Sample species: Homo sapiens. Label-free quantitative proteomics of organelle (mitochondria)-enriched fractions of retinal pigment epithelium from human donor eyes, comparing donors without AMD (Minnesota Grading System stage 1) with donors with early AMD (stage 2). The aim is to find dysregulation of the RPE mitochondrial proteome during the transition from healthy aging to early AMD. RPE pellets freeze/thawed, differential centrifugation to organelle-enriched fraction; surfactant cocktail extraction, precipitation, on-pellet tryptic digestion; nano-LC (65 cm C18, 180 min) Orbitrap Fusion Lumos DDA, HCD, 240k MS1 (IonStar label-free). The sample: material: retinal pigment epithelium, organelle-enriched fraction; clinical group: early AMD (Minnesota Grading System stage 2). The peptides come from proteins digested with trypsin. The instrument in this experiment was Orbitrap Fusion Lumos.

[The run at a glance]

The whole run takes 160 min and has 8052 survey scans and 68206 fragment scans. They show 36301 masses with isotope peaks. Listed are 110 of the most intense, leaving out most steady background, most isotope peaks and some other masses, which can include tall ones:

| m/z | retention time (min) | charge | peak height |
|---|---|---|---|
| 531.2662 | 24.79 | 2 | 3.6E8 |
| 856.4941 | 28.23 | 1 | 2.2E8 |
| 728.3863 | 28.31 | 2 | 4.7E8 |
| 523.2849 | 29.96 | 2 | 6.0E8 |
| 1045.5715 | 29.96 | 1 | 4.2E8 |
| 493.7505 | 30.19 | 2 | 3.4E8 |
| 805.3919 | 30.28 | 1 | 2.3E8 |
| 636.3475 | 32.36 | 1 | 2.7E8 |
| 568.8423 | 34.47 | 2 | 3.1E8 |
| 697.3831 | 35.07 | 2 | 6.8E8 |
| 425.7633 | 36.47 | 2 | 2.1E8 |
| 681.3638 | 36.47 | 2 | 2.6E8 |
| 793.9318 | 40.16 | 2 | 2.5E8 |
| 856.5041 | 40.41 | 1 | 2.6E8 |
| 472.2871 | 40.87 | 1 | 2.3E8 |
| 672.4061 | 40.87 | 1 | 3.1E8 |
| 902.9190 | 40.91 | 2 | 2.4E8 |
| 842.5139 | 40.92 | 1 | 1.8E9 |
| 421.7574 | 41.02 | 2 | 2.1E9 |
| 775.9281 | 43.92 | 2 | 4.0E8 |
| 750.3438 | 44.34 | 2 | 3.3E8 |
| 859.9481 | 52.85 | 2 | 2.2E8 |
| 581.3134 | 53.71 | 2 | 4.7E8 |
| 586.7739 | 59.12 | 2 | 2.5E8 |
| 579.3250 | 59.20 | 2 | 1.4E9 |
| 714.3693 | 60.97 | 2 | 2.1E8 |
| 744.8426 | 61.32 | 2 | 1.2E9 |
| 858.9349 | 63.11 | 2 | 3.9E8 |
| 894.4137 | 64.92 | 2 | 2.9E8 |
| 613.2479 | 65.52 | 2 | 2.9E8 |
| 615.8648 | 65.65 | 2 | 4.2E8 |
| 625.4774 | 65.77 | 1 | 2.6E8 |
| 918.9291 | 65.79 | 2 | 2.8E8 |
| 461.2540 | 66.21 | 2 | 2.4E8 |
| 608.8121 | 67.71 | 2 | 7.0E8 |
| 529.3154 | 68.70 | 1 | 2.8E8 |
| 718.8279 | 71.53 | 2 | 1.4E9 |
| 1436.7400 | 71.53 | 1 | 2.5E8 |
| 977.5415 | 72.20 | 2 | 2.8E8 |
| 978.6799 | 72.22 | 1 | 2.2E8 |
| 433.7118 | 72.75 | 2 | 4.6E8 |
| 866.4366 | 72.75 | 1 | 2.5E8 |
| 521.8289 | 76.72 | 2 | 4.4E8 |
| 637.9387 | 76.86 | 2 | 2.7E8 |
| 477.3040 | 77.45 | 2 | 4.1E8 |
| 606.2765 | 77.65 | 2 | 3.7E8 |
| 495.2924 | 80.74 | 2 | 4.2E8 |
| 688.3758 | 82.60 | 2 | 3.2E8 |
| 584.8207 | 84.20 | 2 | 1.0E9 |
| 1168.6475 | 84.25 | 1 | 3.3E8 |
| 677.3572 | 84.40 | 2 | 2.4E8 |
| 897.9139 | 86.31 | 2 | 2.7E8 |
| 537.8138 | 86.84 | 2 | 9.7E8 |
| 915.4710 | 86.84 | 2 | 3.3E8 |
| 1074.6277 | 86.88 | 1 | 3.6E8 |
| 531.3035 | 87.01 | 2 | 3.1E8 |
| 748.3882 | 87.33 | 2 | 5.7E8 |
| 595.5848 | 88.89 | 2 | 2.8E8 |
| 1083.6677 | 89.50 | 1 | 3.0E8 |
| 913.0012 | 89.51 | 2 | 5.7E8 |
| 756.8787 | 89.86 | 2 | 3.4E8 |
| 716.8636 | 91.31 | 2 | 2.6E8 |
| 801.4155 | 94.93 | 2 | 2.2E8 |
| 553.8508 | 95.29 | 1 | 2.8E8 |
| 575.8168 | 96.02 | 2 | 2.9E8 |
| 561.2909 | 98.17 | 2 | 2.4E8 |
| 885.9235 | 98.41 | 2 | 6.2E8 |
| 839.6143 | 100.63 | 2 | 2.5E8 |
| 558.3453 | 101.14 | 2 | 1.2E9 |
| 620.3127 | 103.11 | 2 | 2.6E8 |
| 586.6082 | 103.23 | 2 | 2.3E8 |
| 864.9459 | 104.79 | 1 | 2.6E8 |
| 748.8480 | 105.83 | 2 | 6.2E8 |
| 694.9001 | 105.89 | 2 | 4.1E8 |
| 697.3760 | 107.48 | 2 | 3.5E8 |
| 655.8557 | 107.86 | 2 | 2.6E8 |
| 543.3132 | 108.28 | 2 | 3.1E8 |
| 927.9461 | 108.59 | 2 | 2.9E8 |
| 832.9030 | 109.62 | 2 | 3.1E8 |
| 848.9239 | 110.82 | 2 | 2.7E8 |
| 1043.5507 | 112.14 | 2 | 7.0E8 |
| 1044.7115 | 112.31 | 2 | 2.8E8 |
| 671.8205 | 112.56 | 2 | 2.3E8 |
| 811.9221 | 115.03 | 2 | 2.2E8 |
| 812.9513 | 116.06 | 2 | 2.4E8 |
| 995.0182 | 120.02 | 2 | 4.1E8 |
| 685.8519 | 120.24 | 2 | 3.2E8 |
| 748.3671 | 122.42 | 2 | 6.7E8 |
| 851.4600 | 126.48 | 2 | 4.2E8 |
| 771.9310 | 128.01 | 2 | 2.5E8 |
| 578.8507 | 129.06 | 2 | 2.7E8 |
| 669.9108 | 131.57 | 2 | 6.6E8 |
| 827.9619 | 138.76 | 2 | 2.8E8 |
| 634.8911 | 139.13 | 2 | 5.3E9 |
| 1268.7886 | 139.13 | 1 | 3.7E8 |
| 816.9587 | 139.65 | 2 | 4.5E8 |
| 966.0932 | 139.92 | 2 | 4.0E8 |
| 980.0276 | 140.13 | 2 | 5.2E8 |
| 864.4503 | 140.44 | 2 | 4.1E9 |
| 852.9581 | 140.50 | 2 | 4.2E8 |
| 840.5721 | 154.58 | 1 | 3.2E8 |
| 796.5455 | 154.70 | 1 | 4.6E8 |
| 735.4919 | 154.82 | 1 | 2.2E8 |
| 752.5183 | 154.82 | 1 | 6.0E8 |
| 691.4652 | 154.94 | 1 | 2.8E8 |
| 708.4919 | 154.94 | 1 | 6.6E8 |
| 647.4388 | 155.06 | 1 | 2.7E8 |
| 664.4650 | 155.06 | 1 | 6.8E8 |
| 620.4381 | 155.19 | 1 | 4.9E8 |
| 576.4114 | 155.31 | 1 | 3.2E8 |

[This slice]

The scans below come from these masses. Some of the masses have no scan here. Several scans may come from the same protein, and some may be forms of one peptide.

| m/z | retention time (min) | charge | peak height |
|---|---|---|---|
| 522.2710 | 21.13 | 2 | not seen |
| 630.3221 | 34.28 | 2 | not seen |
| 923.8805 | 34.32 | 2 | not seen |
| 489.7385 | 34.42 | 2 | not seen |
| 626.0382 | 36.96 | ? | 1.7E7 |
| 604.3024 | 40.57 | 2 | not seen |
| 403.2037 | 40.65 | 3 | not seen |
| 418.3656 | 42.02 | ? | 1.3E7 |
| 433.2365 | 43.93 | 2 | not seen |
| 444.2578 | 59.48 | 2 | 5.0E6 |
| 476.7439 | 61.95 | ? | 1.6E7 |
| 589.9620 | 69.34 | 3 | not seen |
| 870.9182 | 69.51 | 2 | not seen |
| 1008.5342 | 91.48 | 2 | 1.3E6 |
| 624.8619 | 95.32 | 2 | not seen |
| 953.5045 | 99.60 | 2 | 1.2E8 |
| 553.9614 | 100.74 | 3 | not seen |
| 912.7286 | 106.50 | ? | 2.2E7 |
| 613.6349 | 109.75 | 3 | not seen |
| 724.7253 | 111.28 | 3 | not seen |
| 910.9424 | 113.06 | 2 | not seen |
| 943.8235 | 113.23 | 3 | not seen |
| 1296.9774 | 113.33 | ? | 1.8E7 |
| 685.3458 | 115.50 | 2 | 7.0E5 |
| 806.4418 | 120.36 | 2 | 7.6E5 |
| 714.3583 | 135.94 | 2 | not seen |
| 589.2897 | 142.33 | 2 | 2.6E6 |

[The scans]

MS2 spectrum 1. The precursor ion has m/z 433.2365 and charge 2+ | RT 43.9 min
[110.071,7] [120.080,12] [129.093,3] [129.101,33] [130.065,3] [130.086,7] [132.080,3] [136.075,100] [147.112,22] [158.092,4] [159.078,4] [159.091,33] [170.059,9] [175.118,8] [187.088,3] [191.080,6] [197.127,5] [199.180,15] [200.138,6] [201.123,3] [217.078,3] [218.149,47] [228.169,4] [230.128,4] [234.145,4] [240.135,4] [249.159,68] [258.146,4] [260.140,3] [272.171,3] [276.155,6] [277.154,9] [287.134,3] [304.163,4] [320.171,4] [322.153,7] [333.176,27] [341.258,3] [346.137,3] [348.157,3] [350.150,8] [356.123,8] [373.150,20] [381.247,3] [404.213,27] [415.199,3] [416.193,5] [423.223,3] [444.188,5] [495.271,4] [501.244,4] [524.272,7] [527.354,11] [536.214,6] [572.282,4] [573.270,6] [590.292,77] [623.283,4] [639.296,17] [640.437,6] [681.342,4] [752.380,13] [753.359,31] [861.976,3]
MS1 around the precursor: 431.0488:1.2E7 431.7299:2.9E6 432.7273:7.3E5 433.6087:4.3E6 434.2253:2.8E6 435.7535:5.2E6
Assignment: ILDTFEK
Probability correct: 0.90
Source protein: Integrin alpha-L (ITGAL, P20701)
Identified fragments: immonium F at 120.080 | y1-H2O at 129.101 | y1-NH3 at 130.086 | y1 at 147.112 | a2 at 199.180 | y2-H2O at 258.146 | y2 at 276.155 | y3 at 423.223 | y4 at 524.272 | y5 at 639.296 | y6 at 752.380
Likely interfering peptide: LYWADAK (2+), giving y2 at 218.149 | b2 at 277.154 | y3 at 333.176 | y4 at 404.213 | y5 at 590.292 | y6 at 753.359

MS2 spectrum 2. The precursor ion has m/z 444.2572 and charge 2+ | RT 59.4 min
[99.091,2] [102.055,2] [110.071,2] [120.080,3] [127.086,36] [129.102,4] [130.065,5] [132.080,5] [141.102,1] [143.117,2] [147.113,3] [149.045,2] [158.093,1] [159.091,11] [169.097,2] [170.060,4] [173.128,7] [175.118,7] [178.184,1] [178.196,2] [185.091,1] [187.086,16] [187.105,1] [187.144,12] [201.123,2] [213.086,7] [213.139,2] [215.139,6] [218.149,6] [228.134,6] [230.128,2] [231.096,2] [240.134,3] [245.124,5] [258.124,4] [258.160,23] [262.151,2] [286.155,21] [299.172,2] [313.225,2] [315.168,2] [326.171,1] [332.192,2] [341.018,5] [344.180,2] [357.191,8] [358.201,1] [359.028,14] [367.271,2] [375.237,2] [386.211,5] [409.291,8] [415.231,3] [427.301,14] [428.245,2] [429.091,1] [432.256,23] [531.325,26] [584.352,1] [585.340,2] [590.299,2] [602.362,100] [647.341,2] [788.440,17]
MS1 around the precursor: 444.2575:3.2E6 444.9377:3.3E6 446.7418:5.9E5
Assignment: VWAVGLSR
Probability correct: 0.99
Source protein: Antigen peptide transporter 1 (TAP1, Q03518)
Identified fragments: y1-NH3 at 158.093 | immonium W at 159.091 | int LS-CO at 173.128 | y1 at 175.118 | int LS at 201.123 | int AVG at 228.134 | int WA-CO at 230.128 | y2-NH3 at 245.124 | int WA at 258.124 | a2 at 258.160 | y2 at 262.151 | b2 at 286.155 | b3 at 357.191 | y3 at 375.237 | y7-NH3 2+ at 386.211 | y4-NH3 at 415.231 | y4 at 432.256 | y5 at 531.325 | y6-H2O at 584.352 | y6-NH3 at 585.340 | y6 at 602.362 | y7 at 788.440

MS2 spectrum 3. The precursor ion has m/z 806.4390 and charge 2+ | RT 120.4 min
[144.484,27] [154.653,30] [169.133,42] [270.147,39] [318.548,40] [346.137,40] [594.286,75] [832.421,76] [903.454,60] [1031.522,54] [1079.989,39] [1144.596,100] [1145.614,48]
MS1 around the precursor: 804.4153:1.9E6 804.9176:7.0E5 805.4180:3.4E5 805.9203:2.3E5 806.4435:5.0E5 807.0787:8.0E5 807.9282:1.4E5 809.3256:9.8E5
Assignment: LGTPVLQALGD(-h2o)GDFVK
Probability correct: 0.20
Not ruled out: LGTPVLQALGDGD(-h2o)FVK - 0.20
Source protein: Phosphoenolpyruvate carboxykinase [GTP], mitochondrial (PCK2, Q16822), if the peptide is right
Identified fragments, taking the likeliest candidate: y8 at 832.421 | y9 at 903.454 | y10 at 1031.522 | y11 at 1144.596

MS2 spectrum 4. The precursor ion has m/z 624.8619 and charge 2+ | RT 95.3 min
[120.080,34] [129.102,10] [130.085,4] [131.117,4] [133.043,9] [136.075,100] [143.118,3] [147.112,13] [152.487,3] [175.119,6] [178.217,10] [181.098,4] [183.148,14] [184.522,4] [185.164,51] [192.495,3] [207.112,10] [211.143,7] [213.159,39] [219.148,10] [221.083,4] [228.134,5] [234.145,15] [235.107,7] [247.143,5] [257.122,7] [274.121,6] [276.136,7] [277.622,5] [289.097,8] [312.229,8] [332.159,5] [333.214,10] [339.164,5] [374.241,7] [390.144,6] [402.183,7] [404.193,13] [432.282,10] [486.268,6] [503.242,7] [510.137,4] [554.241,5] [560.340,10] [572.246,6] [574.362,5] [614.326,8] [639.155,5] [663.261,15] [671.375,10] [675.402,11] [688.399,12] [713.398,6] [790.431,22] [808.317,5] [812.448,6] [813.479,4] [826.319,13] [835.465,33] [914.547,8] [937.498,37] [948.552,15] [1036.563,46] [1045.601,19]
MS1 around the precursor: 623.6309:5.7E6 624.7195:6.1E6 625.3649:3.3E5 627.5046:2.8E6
Assignment: LVVFDTSLQVK
Probability correct: 0.99
Source protein: 5'-AMP-activated protein kinase subunit gamma-1 (PRKAG1, P54619)
Identified fragments: immonium F at 120.080 | y1-H2O at 129.102 | y1-NH3 at 130.085 | y1 at 147.112 | a2 at 185.164 | b2 at 213.159 | b3 at 312.229 | y3 at 374.241 | y5 at 574.362 | y6 at 675.402 | y7 at 790.431 | y8 at 937.498 | y9 at 1036.563
Likely interfering peptide: LC(cam)QTC(cam)YPLFQQVVSK (3+), giving y2 at 234.145 | b2 at 274.121 | y3 at 333.214 | b3 at 402.183 | y4 at 432.282 | y5 at 560.340 | b5 at 663.261 | y6 at 688.399 | b6 at 826.319 | y7 at 835.465 | y8 at 948.552 | y9 at 1045.601

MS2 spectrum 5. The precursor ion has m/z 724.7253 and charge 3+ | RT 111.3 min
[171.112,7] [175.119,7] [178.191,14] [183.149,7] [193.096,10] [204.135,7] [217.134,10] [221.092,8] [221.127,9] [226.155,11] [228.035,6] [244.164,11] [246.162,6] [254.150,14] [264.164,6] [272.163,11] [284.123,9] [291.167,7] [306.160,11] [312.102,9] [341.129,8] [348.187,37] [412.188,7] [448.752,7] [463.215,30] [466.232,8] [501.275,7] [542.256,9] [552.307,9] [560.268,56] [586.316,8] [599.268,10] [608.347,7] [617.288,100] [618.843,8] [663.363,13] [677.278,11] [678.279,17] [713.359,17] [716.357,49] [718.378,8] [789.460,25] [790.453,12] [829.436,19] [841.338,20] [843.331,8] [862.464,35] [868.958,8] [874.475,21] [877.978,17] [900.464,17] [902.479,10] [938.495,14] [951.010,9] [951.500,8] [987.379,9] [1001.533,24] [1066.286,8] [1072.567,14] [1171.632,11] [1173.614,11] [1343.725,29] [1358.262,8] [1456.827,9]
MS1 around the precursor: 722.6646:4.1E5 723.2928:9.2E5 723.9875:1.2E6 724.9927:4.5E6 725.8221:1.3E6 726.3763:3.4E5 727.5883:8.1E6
Assignment: GLTFTLRPGEVTALVGPN(deam)GSGK
Probability correct: 0.99
Source protein: Antigen peptide transporter 1 (TAP1, Q03518) (or a close relative)
Identified fragments: b2 at 171.112 | y2 at 204.135 | a3 at 244.164 | b3-H2O at 254.150 | b3 at 272.163 | int PGE at 284.123 | y3 at 291.167 | y4 at 348.187 | y5 at 463.215 | y11 2+ at 501.275 | y6-H2O at 542.256 | y6 at 560.268 | b11 2+ at 586.316 | y7-H2O at 599.268 | y7 at 617.288 | b13-H2O 2+ at 663.363 | y8 at 716.357 | b7 at 789.460 | y9 at 829.436 | y18-NH3 2+ at 868.958 | y10 at 900.464 | y19 2+ at 951.010 | y11 at 1001.533 | b10 at 1072.567 | b11 at 1171.632 | b13 at 1343.725 | b14 at 1456.827

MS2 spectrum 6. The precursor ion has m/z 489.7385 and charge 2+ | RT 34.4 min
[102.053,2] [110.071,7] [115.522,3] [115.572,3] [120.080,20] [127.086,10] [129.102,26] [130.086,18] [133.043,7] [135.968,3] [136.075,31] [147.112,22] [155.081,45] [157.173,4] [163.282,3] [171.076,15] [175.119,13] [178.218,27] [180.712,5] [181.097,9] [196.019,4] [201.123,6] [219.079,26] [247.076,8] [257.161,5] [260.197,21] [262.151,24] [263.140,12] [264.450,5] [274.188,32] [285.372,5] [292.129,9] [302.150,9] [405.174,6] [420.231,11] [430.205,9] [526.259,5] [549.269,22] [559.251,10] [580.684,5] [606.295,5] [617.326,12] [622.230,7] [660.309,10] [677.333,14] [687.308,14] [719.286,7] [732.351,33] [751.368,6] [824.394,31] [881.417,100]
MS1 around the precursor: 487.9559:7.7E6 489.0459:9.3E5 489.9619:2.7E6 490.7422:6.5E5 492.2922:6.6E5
Assignment: PGFQEC(cam)IK
Probability correct: 0.99
Source protein: Integrin alpha-L (ITGAL, P20701)
Identified fragments: immonium E at 102.053 | immonium F at 120.080 | a2 at 127.086 | y1-H2O at 129.102 | y1-NH3 at 130.086 | immonium C(cam) at 133.043 | y1 at 147.112 | b2 at 155.081 | y2 at 260.197 | b3 at 302.150 | int FQE at 405.174 | y3 at 420.231 | b4 at 430.205 | y4 at 549.269 | b5 at 559.251 | y5-NH3 at 660.309 | y5 at 677.333 | b6 at 719.286 | y6 at 824.394 | y7 at 881.417

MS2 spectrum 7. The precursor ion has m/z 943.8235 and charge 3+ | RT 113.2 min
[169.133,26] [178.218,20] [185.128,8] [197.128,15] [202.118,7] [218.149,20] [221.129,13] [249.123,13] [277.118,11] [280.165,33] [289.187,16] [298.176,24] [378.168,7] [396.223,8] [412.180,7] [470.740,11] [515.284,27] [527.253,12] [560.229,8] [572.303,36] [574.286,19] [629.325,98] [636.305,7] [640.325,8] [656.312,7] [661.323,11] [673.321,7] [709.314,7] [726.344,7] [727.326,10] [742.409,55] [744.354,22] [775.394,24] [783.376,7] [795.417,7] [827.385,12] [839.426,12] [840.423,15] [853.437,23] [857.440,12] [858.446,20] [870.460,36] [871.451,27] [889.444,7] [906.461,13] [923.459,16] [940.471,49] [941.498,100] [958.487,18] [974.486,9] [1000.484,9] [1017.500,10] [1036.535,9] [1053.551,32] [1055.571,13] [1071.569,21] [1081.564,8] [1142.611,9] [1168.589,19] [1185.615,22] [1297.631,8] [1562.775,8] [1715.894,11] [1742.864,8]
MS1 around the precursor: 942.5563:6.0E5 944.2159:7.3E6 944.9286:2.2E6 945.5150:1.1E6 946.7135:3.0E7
Assignment: LATQSNEITIPVTFESR(cit)AQLGGPEAAK
Probability correct: 0.99
Source protein: Heat shock protein beta-1 (HSPB1, P04792)
Identified fragments: int PV-CO at 169.133 | b2 at 185.128 | int PV at 197.128 | y2 at 218.149 | int TF-CO at 221.129 | int TF at 249.123 | int FE at 277.118 | int PVT-H2O at 280.165 | y3 at 289.187 | int PVT at 298.176 | int TFE at 378.168 | b4-H2O at 396.223 | y5 at 515.284 | y6 at 572.303 | int PVTFE at 574.286 | y7 at 629.325 | int PVTFES at 661.323 | b7-H2O at 726.344 | b7-NH3 at 727.326 | y8 at 742.409 | b7 at 744.354 | b8-H2O at 839.426 | b8-NH3 at 840.423 | y9-NH3 at 853.437 | b8 at 857.440 | y9 at 870.460 | y17-NH3 2+ at 871.451 | b9-H2O at 940.471 | y10 at 941.498 | b9 at 958.487 | b10-H2O at 1053.551 | b10 at 1071.569 | y11-NH3 at 1081.564 | y12-NH3 at 1168.589 | y12 at 1185.615 | y13-NH3 at 1297.631 | y15 at 1562.775

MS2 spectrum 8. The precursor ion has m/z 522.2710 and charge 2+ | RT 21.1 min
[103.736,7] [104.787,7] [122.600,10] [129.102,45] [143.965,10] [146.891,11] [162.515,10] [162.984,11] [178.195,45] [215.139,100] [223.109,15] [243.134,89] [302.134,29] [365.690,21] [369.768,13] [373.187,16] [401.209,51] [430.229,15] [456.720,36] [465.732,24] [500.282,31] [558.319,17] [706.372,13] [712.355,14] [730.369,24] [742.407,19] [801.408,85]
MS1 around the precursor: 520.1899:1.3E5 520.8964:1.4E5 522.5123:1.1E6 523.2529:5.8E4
Assignment: LEAGDKKPDA
Probability correct: 0.99
Source protein: NADH dehydrogenase [ubiquinone] iron-sulfur protein 3, mitochondrial (NDUFS3, O75489)
Identified fragments: a2 at 215.139 | b2 at 243.134 | y3 at 302.134 | y7 2+ at 365.690 | y8 2+ at 401.209 | y4 at 430.229 | y9-H2O 2+ at 456.720 | y9 2+ at 465.732 | y5 at 558.319 | y7-H2O at 712.355 | y7 at 730.369 | b7 at 742.407 | y8 at 801.408

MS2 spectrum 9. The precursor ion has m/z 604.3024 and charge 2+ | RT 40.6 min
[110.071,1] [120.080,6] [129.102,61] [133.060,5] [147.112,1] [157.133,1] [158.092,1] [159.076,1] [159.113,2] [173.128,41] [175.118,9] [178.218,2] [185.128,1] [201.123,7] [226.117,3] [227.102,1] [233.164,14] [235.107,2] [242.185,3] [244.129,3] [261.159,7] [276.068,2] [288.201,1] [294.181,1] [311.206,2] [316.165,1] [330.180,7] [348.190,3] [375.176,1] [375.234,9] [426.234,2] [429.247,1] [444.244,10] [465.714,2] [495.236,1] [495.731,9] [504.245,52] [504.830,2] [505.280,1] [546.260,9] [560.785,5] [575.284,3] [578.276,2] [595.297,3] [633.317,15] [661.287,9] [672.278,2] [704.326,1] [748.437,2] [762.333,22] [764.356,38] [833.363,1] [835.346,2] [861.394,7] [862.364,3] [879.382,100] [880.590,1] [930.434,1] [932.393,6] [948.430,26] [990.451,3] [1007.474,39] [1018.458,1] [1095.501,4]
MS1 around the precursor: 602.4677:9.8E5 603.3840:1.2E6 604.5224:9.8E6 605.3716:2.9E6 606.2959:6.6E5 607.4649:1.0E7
Assignment: SLKDMEESIR
Probability correct: 0.99
Source protein: Glucosidase 2 subunit beta (PRKCSH, P14314)
Identified fragments: y1-NH3 at 158.092 | a2 at 173.128 | y1 at 175.118 | b2 at 201.123 | int LK at 242.185 | int KD at 244.129 | y2 at 288.201 | b3-H2O at 311.206 | y3 at 375.234 | b4-H2O at 426.234 | b4 at 444.244 | y8-H2O 2+ at 495.236 | y8-NH3 2+ at 495.731 | y8 2+ at 504.245 | y9 2+ at 560.785 | b5 at 575.284 | prec-H2O 2+ at 595.297 | y5 at 633.317 | b6 at 704.326 | y6 at 764.356 | b7 at 833.363 | y7-NH3 at 862.364 | y7 at 879.382 | y8-NH3 at 990.451 | y8 at 1007.474

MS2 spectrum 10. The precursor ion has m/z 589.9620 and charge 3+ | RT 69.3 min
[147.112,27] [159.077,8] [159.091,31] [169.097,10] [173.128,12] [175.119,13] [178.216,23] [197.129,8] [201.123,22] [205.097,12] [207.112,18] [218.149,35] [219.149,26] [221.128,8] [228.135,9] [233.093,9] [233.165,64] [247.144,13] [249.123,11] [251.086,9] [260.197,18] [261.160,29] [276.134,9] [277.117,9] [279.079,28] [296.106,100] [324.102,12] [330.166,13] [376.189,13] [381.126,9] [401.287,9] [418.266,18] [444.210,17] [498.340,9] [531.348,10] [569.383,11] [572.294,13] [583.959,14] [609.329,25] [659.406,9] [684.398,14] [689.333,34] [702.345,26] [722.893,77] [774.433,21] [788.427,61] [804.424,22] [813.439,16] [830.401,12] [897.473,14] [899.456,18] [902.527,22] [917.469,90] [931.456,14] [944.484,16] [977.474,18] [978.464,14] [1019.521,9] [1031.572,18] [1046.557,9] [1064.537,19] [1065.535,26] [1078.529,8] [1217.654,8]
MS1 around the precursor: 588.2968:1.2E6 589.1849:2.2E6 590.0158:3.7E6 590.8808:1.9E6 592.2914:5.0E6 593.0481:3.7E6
Assignment: C(cam)YGGLWEKDQLSIAK
Probability correct: 0.99
Source protein: Inositol polyphosphate 5-phosphatase K (INPP5K, Q9BT40)
Identified fragments: y1 at 147.112 | immonium W at 159.091 | y2-NH3 at 201.123 | y2 at 218.149 | int GGL at 228.135 | a2 at 296.106 | b2 at 324.102 | b3 at 381.126 | y4 at 418.266 | int DQLS at 444.210 | y5 at 531.348 | prec-H2O 3+ at 583.959 | y10 2+ at 609.329 | y6 at 659.406 | y13 2+ at 722.893 | y7 at 774.433 | y14 2+ at 804.424 | y8 at 902.527 | y9 at 1031.572 | y10 at 1217.654
Likely interfering peptide: IFEGTNDILR (2+), giving y1 at 175.119 | b2 at 261.160 | y3 at 401.287 | y7 at 788.427 | y8 at 917.469 | y9 at 1064.537

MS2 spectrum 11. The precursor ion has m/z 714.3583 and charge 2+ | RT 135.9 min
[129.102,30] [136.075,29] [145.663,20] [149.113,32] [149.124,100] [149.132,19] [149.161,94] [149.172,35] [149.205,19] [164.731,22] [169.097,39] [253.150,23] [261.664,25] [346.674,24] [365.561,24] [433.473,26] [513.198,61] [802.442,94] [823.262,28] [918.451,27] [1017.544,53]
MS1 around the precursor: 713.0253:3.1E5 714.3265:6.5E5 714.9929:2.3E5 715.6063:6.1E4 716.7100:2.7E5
Assignment: (pyro)-QNTADILQDLTGR
Probability correct: 0.60
Source protein: Phospholipid-transporting ATPase ABCA1 (ABCA1, O95477), if the peptide is right
Identified fragments: b5 at 513.198 | y7 at 802.442

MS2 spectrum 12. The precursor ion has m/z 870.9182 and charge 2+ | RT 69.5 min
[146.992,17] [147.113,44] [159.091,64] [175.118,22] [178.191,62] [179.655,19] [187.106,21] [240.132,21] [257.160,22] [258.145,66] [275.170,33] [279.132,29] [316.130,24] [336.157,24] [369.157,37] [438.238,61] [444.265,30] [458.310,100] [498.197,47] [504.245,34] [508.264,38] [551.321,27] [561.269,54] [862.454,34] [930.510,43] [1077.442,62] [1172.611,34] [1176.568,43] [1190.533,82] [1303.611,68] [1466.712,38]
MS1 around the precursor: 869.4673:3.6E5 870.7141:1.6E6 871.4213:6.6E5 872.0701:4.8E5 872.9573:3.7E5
Assignment: (pyro)-QAWEANQHELLYQK
Probability correct: 0.99
Source protein: Major histocompatibility complex class I-related protein 1 (MR1, Q95460)
Identified fragments: y1 at 147.113 | immonium W at 159.091 | y2-H2O at 257.160 | y2-NH3 at 258.145 | y2 at 275.170 | int WE at 316.130 | b3 at 369.157 | y3 at 438.238 | b4 at 498.197 | y4 at 551.321 | y7 at 930.510 | b9 at 1077.442 | y9 at 1172.611 | b10 at 1190.533 | b11 at 1303.611

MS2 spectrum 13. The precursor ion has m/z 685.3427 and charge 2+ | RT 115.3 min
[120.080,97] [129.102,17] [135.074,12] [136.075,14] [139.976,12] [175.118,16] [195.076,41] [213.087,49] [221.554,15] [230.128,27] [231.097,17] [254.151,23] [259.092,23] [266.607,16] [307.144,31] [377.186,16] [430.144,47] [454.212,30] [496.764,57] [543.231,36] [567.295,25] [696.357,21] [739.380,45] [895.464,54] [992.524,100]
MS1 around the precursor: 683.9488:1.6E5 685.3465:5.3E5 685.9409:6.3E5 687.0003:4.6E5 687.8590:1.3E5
Assignment: ETFPGVTALFC(cam)K
Probability correct: 0.99
Source protein: Major histocompatibility complex class I-related protein 1 (MR1, Q95460)
Identified fragments: immonium F at 120.080 | y1-H2O at 129.102 | b2-H2O at 213.087 | b2 at 231.097 | int PGV at 254.151 | y2 at 307.144 | y3 at 454.212 | y9 2+ at 496.764 | y4 at 567.295 | y6 at 739.380 | y8 at 895.464 | y9 at 992.524

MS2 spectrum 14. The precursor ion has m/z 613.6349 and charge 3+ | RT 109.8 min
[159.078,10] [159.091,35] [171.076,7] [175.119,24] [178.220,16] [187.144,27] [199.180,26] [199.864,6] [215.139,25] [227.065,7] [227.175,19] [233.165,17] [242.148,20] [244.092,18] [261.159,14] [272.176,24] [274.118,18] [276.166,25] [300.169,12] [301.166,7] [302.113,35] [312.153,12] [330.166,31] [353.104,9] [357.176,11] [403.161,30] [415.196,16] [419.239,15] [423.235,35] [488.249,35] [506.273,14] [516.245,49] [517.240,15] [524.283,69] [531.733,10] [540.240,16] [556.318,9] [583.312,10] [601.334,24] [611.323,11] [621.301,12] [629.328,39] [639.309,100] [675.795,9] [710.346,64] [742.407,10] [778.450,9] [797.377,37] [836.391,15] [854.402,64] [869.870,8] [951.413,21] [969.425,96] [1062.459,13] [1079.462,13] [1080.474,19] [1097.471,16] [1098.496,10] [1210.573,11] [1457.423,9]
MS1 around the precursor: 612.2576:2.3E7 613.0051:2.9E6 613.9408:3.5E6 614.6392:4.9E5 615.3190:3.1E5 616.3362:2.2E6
Assignment: LTDWILQDGSADTFTR
Probability correct: 0.99
Source protein: Antigen peptide transporter 1 (TAP1, Q03518)
Identified fragments: int SA at 159.078 | immonium W at 159.091 | y1 at 175.119 | a2 at 187.144 | int IL-CO at 199.180 | b2 at 215.139 | int IL at 227.175 | int LQ at 242.148 | int QD at 244.092 | int WI-CO at 272.176 | int DW-CO at 274.118 | y2 at 276.166 | int WI at 300.169 | int DW at 302.113 | b3-H2O at 312.153 | b3 at 330.166 | int LQD at 357.176 | int TDW at 403.161 | int DWI at 415.196 | y3 at 423.235 | a4 at 488.249 | y4-H2O at 506.273 | b4 at 516.245 | y4 at 524.283 | y10-H2O 2+ at 540.240 | a5 at 601.334 | b5-H2O at 611.323 | y5-H2O at 621.301 | b5 at 629.328 | y5 at 639.309 | y6 at 710.346 | b6 at 742.407 | y7 at 797.377 | y8-H2O at 836.391 | y8 at 854.402 | y9-H2O at 951.413 | y9 at 969.425 | y11 at 1210.573

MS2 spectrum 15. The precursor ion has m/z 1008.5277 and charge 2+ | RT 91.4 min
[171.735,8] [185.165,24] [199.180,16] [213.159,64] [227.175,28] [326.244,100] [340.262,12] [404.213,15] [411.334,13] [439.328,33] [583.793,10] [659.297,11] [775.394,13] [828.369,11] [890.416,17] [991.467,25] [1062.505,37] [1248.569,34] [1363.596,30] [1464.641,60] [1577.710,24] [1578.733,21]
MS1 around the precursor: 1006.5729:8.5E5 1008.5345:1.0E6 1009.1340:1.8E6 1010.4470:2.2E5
Assignment: VLIIITDGEATDSGNIDAAK
Probability correct: 0.99
Source protein: Integrin alpha-L (ITGAL, P20701)
Identified fragments: a2 at 185.165 | int LI-CO at 199.180 | b2 at 213.159 | int LI at 227.175 | b3 at 326.244 | int LII at 340.262 | y4 at 404.213 | a4 at 411.334 | b4 at 439.328 | y8 at 775.394 | y9 at 890.416 | y10 at 991.467 | y11 at 1062.505 | y13 at 1248.569 | y14 at 1363.596 | y15 at 1464.641

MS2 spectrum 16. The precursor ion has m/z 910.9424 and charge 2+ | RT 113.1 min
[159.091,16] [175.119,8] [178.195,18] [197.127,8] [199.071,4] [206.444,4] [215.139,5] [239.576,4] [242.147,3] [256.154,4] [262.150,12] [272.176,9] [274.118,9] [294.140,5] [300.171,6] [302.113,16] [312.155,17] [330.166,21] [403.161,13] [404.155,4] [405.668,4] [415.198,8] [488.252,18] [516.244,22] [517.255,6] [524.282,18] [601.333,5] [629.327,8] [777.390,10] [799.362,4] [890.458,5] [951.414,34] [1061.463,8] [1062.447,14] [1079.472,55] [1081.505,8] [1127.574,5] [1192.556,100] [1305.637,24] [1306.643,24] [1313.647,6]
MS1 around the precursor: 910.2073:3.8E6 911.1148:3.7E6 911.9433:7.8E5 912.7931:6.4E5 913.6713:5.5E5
Assignment: LTDWILQD(-h2o)GSADTFTR
Probability correct: 0.35
Not ruled out: LTDWILQDGSAD(-h2o)TFTR - 0.35; LTDWILQDGS(-h2o)ADTFTR - 0.15
Source protein: Antigen peptide transporter 1 (TAP1, Q03518)
Identified fragments, taking the likeliest candidate: immonium W at 159.091 | y1 at 175.119 | b2-H2O at 197.127 | b2 at 215.139 | int LQ at 242.147 | int WI-CO at 272.176 | int DW-CO at 274.118 | int WI at 300.171 | int DW at 302.113 | b3-H2O at 312.155 | b3 at 330.166 | int TDW at 403.161 | int DWI at 415.198 | a4 at 488.252 | b4 at 516.244 | y4 at 524.282 | a5 at 601.333 | b5 at 629.327 | y9 at 951.414 | y10-H2O at 1061.463 | y10-NH3 at 1062.447 | y10 at 1079.472 | y11 at 1192.556 | y12 at 1305.637 | y12 M+1 at 1306.643

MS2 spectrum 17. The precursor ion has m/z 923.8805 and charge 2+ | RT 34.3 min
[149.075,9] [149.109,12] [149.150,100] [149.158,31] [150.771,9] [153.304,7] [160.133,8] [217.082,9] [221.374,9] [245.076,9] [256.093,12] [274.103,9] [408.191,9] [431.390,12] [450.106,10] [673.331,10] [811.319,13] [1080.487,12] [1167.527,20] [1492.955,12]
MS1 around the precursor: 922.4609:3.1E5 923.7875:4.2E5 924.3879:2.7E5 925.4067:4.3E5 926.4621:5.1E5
Assignment: GTDEYNSGVIC(cam)ENTC(cam)K
Probability correct: 0.90
Source protein: Glucosidase 2 subunit beta (PRKCSH, P14314)
Identified fragments: b3-H2O at 256.093 | b3 at 274.103 | y3 at 408.191 | y6 at 811.319 | y9 at 1080.487 | y10 at 1167.527

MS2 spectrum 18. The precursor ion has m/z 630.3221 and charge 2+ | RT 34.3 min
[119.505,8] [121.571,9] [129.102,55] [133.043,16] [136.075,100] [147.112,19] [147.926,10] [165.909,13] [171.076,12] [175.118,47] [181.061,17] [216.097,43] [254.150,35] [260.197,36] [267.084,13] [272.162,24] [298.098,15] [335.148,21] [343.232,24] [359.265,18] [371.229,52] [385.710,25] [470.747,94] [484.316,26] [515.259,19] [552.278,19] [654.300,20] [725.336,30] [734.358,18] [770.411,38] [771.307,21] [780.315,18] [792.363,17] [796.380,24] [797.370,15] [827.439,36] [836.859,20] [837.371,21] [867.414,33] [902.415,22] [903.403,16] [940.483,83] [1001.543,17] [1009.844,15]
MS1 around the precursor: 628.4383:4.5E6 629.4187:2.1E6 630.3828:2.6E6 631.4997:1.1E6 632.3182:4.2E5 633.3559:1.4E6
Assignment: unassigned

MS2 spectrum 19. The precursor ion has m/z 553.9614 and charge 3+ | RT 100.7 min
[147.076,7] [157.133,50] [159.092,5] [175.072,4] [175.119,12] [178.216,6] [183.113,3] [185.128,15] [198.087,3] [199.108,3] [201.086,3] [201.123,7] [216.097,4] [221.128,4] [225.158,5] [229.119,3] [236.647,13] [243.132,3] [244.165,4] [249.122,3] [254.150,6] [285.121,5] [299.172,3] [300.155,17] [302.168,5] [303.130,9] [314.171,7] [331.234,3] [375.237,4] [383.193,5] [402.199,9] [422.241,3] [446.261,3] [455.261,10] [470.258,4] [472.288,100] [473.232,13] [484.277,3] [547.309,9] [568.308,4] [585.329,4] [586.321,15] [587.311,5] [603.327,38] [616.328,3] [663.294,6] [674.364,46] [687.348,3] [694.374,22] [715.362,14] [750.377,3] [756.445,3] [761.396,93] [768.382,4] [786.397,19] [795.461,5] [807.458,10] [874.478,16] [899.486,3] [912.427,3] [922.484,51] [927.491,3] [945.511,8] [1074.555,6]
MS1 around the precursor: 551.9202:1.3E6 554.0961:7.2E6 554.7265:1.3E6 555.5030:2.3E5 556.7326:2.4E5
Assignment: SSQVAIEALSAMPTVR
Probability correct: 0.99
Source protein: Antigen peptide transporter 1 (TAP1, Q03518)
Identified fragments: a2 at 147.076 | b2 at 175.072 | y1 at 175.119 | int LS-H2O at 183.113 | int SQ-H2O at 198.087 | int PT at 199.108 | int EA at 201.086 | int LS at 201.123 | int SQ at 216.097 | y4 2+ at 236.647 | int IE at 243.132 | b3-H2O at 285.121 | int QVA at 299.172 | y5 2+ at 302.168 | b3 at 303.130 | int AIE at 314.171 | y3 at 375.237 | b4 at 402.199 | y4-NH3 at 455.261 | y4 at 472.288 | b5 at 473.232 | b6-H2O at 568.308 | b6 at 586.321 | y5 at 603.327 | y6 at 674.364 | b7 at 715.362 | y7 at 761.396 | b8-H2O at 768.382 | b8 at 786.397 | y8 at 874.478 | b9 at 899.486 | y9 at 945.511 | y10 at 1074.555
Likely interfering peptide: AIDLFTDAIK (2+), giving b2 at 185.128 | b3 at 300.155 | y3 at 331.234 | y4 at 446.261 | y5 at 547.309 | y6 at 694.374 | y7 at 807.458 | y8 at 922.484

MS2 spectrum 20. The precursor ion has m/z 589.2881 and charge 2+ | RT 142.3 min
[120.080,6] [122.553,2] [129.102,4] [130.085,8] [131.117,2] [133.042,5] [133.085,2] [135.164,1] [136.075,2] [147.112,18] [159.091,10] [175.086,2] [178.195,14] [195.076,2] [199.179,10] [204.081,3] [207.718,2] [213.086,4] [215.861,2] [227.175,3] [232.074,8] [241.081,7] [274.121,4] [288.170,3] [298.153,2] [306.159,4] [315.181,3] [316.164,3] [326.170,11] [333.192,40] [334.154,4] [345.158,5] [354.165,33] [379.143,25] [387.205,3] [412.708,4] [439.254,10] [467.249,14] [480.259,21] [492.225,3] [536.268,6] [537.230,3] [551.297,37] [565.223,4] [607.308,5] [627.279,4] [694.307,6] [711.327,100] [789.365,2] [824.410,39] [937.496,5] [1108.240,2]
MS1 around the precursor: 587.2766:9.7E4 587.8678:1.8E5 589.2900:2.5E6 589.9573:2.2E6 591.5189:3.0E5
Assignment: (pyro)-QELLC(cam)AFWK
Probability correct: 0.99
Source protein: Adhesion G protein-coupled receptor E5 (ADGRE5, P48960)
Identified fragments: immonium F at 120.080 | y1-H2O at 129.102 | y1-NH3 at 130.085 | immonium C(cam) at 133.042 | y1 at 147.112 | immonium W at 159.091 | int LL-CO at 199.179 | int C(cam)A-CO at 204.081 | a2 at 213.086 | int LL at 227.175 | int C(cam)A at 232.074 | b2 at 241.081 | int LC(cam) at 274.121 | int FW-CO at 306.159 | y2-H2O at 315.181 | y2-NH3 at 316.164 | a3 at 326.170 | y2 at 333.192 | int FW at 334.154 | int LC(cam)A at 345.158 | b3 at 354.165 | int C(cam)AF at 379.143 | int LLC(cam) at 387.205 | y6 2+ at 412.708 | a4 at 439.254 | b4 at 467.249 | y3 at 480.259 | int LC(cam)AF at 492.225 | y4 at 551.297 | int C(cam)AFW at 565.223 | b5 at 627.279 | y5-NH3 at 694.307 | y5 at 711.327 | y6 at 824.410 | y7 at 937.496

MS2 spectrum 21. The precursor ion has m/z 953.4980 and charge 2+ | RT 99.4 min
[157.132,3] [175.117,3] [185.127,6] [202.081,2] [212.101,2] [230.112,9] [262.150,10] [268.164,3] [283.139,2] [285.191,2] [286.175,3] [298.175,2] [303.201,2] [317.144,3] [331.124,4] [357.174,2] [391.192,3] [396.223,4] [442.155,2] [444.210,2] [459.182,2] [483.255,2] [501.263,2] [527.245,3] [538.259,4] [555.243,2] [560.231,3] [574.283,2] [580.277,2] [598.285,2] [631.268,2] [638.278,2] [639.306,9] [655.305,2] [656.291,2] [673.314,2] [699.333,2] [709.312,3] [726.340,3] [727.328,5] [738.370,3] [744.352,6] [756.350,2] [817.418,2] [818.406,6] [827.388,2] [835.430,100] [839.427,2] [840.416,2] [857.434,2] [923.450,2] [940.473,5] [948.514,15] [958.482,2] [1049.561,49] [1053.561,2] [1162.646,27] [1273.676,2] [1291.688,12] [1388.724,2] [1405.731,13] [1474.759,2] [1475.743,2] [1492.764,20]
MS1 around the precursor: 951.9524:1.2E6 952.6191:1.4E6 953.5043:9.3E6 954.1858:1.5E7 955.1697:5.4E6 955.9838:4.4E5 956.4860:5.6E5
Compared with scan 7, this peptide measures about 923.47 Da lighter. Recurring here: that scan's b2, b7, b8 and b9. Shifted by that mass: that scan's y12 to 262.150 (y2 here), y15 to 639.306 (y5 here).
Assignment: LATQSNEITIPVTFESR
Probability correct: 0.99
Source protein: Heat shock protein beta-1 (HSPB1, P04792)
Identified fragments: a2 at 157.132 | y1 at 175.117 | b2 at 185.127 | int SN at 202.081 | int TQ-H2O at 212.101 | int TQ at 230.112 | y2 at 262.150 | b3-H2O at 268.164 | b3 at 286.175 | int PVT at 298.175 | int TQS at 317.144 | int SNE at 331.124 | int NEI at 357.174 | y3 at 391.192 | b4-H2O at 396.223 | int SNEI at 444.210 | int QSNE at 459.182 | b5-H2O at 483.255 | b5 at 501.263 | y4 at 538.259 | int PVTFE at 574.283 | b6-NH3 at 598.285 | y5 at 639.306 | b7-H2O at 726.340 | b7-NH3 at 727.328 | y6 at 738.370 | b7 at 744.352 | y7-H2O at 817.418 | y7-NH3 at 818.406 | y7 at 835.430 | b8-H2O at 839.427 | b8-NH3 at 840.416 | b8 at 857.434 | b9-H2O at 940.473 | y8 at 948.514 | b9 at 958.482 | y9 at 1049.561 | b10-H2O at 1053.561 | y10 at 1162.646 | y11-H2O at 1273.676 | y11 at 1291.688 | y12 at 1405.731 | y13-H2O at 1474.759 | y13-NH3 at 1475.743 | y13 at 1492.764

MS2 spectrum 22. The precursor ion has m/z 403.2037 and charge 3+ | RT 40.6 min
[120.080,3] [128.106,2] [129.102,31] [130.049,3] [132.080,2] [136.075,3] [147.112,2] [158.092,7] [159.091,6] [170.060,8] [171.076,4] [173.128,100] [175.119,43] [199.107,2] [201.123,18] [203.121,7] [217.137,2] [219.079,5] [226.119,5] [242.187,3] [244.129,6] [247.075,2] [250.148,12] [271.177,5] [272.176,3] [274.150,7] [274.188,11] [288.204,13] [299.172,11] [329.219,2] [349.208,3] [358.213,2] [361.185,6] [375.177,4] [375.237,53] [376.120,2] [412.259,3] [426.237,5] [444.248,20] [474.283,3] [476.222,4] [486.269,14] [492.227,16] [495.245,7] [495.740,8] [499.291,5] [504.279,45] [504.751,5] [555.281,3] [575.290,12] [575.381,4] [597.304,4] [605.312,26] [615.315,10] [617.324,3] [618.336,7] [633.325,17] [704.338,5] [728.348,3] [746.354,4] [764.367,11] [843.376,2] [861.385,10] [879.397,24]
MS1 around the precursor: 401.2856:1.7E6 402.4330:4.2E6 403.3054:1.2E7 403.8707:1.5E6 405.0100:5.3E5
The same neutral mass as scan 9, at another charge and at about the same time. Shared peaks include scan 9's b5, b6, y1, y2, y3, y5, y6 and y7.
Assignment: SLKDMEESIR
Probability correct: 0.99
Source protein: Glucosidase 2 subunit beta (PRKCSH, P14314)
Identified fragments: y1-NH3 at 158.092 | a2 at 173.128 | y1 at 175.119 | b2 at 201.123 | int DM-CO at 219.079 | int LK at 242.187 | y4-NH3 2+ at 244.129 | int DM at 247.075 | y2-NH3 at 271.177 | y2 at 288.204 | b3 at 329.219 | y3-NH3 at 358.213 | y3 at 375.237 | int DME at 376.120 | b4-H2O at 426.237 | b4 at 444.248 | y4-H2O at 486.269 | y8-H2O 2+ at 495.245 | y8-NH3 2+ at 495.740 | y4 at 504.279 | b5 at 575.290 | y5-H2O at 615.315 | y5 at 633.325 | b6 at 704.338 | y6-H2O at 746.354 | y6 at 764.367 | y7-H2O at 861.385 | y7 at 879.397

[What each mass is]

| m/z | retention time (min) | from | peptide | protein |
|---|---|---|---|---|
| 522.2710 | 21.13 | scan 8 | LEAGDKKPDA | NDUFS3 |
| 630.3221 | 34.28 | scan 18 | not assigned | - |
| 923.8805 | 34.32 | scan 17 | GTDEYNSGVIC(cam)ENTC(cam)K | PRKCSH |
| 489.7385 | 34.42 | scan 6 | PGFQEC(cam)IK | ITGAL |
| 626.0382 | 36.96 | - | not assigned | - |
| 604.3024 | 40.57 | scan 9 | SLKDMEESIR | PRKCSH |
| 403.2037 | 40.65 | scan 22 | SLKDMEESIR | PRKCSH |
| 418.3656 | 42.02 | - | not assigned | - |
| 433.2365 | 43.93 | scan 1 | ILDTFEK | ITGAL |
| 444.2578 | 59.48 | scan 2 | VWAVGLSR | TAP1 |
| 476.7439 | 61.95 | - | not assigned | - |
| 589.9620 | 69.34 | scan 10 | C(cam)YGGLWEKDQLSIAK | INPP5K |
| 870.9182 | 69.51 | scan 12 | (pyro)-QAWEANQHELLYQK | MR1 |
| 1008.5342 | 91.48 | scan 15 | VLIIITDGEATDSGNIDAAK | ITGAL |
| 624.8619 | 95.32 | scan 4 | LVVFDTSLQVK | PRKAG1 |
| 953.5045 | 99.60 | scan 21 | LATQSNEITIPVTFESR | HSPB1 |
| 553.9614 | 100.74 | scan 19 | SSQVAIEALSAMPTVR | TAP1 |
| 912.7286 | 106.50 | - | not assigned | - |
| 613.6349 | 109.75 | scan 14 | LTDWILQDGSADTFTR | TAP1 |
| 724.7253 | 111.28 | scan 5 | GLTFTLRPGEVTALVGPN(deam)GSGK | TAP1 (or a close relative) |
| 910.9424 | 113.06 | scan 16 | LTDWILQD(-h2o)GSADTFTR (site uncertain) | TAP1 |
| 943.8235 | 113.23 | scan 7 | LATQSNEITIPVTFESR(cit)AQLGGPEAAK | HSPB1 |
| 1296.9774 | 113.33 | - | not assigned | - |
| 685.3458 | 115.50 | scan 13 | ETFPGVTALFC(cam)K | MR1 |
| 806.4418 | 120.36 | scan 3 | LGTPVLQALGD(-h2o)GDFVK (only a guess) | PCK2, if the peptide is right |
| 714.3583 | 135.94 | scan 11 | (pyro)-QNTADILQDLTGR (uncertain) | ABCA1, if the peptide is right |
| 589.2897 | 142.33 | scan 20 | (pyro)-QELLC(cam)AFWK | ADGRE5 |

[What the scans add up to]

- Scans 1, 6 and 15: 3 peptides of Integrin alpha-L (ITGAL, P20701). These scans cover residues 145-152, 258-277 and 313-319 of its 1170 residues.
- Scans 2, 5, 14, 16 and 19: 4 peptides of Antigen peptide transporter 1 (TAP1, Q03518). These scans cover residues 57-64, 211-226, 363-378 and 523-544 of its 748 residues. 1 of the peptides could also come from a close relative.
- Scans 7 and 21: 2 peptides of Heat shock protein beta-1 (HSPB1, P04792). These scans cover residues 172-198 of its 205 residues.
- Scans 9, 17 and 22: 2 peptides of Glucosidase 2 subunit beta (PRKCSH, P14314). These scans cover residues 102-117 and 383-392 of its 528 residues.
- Scans 12 and 13: 2 peptides of Major histocompatibility complex class I-related protein 1 (MR1, Q95460). These scans cover residues 163-176 and 212-223 of its 341 residues.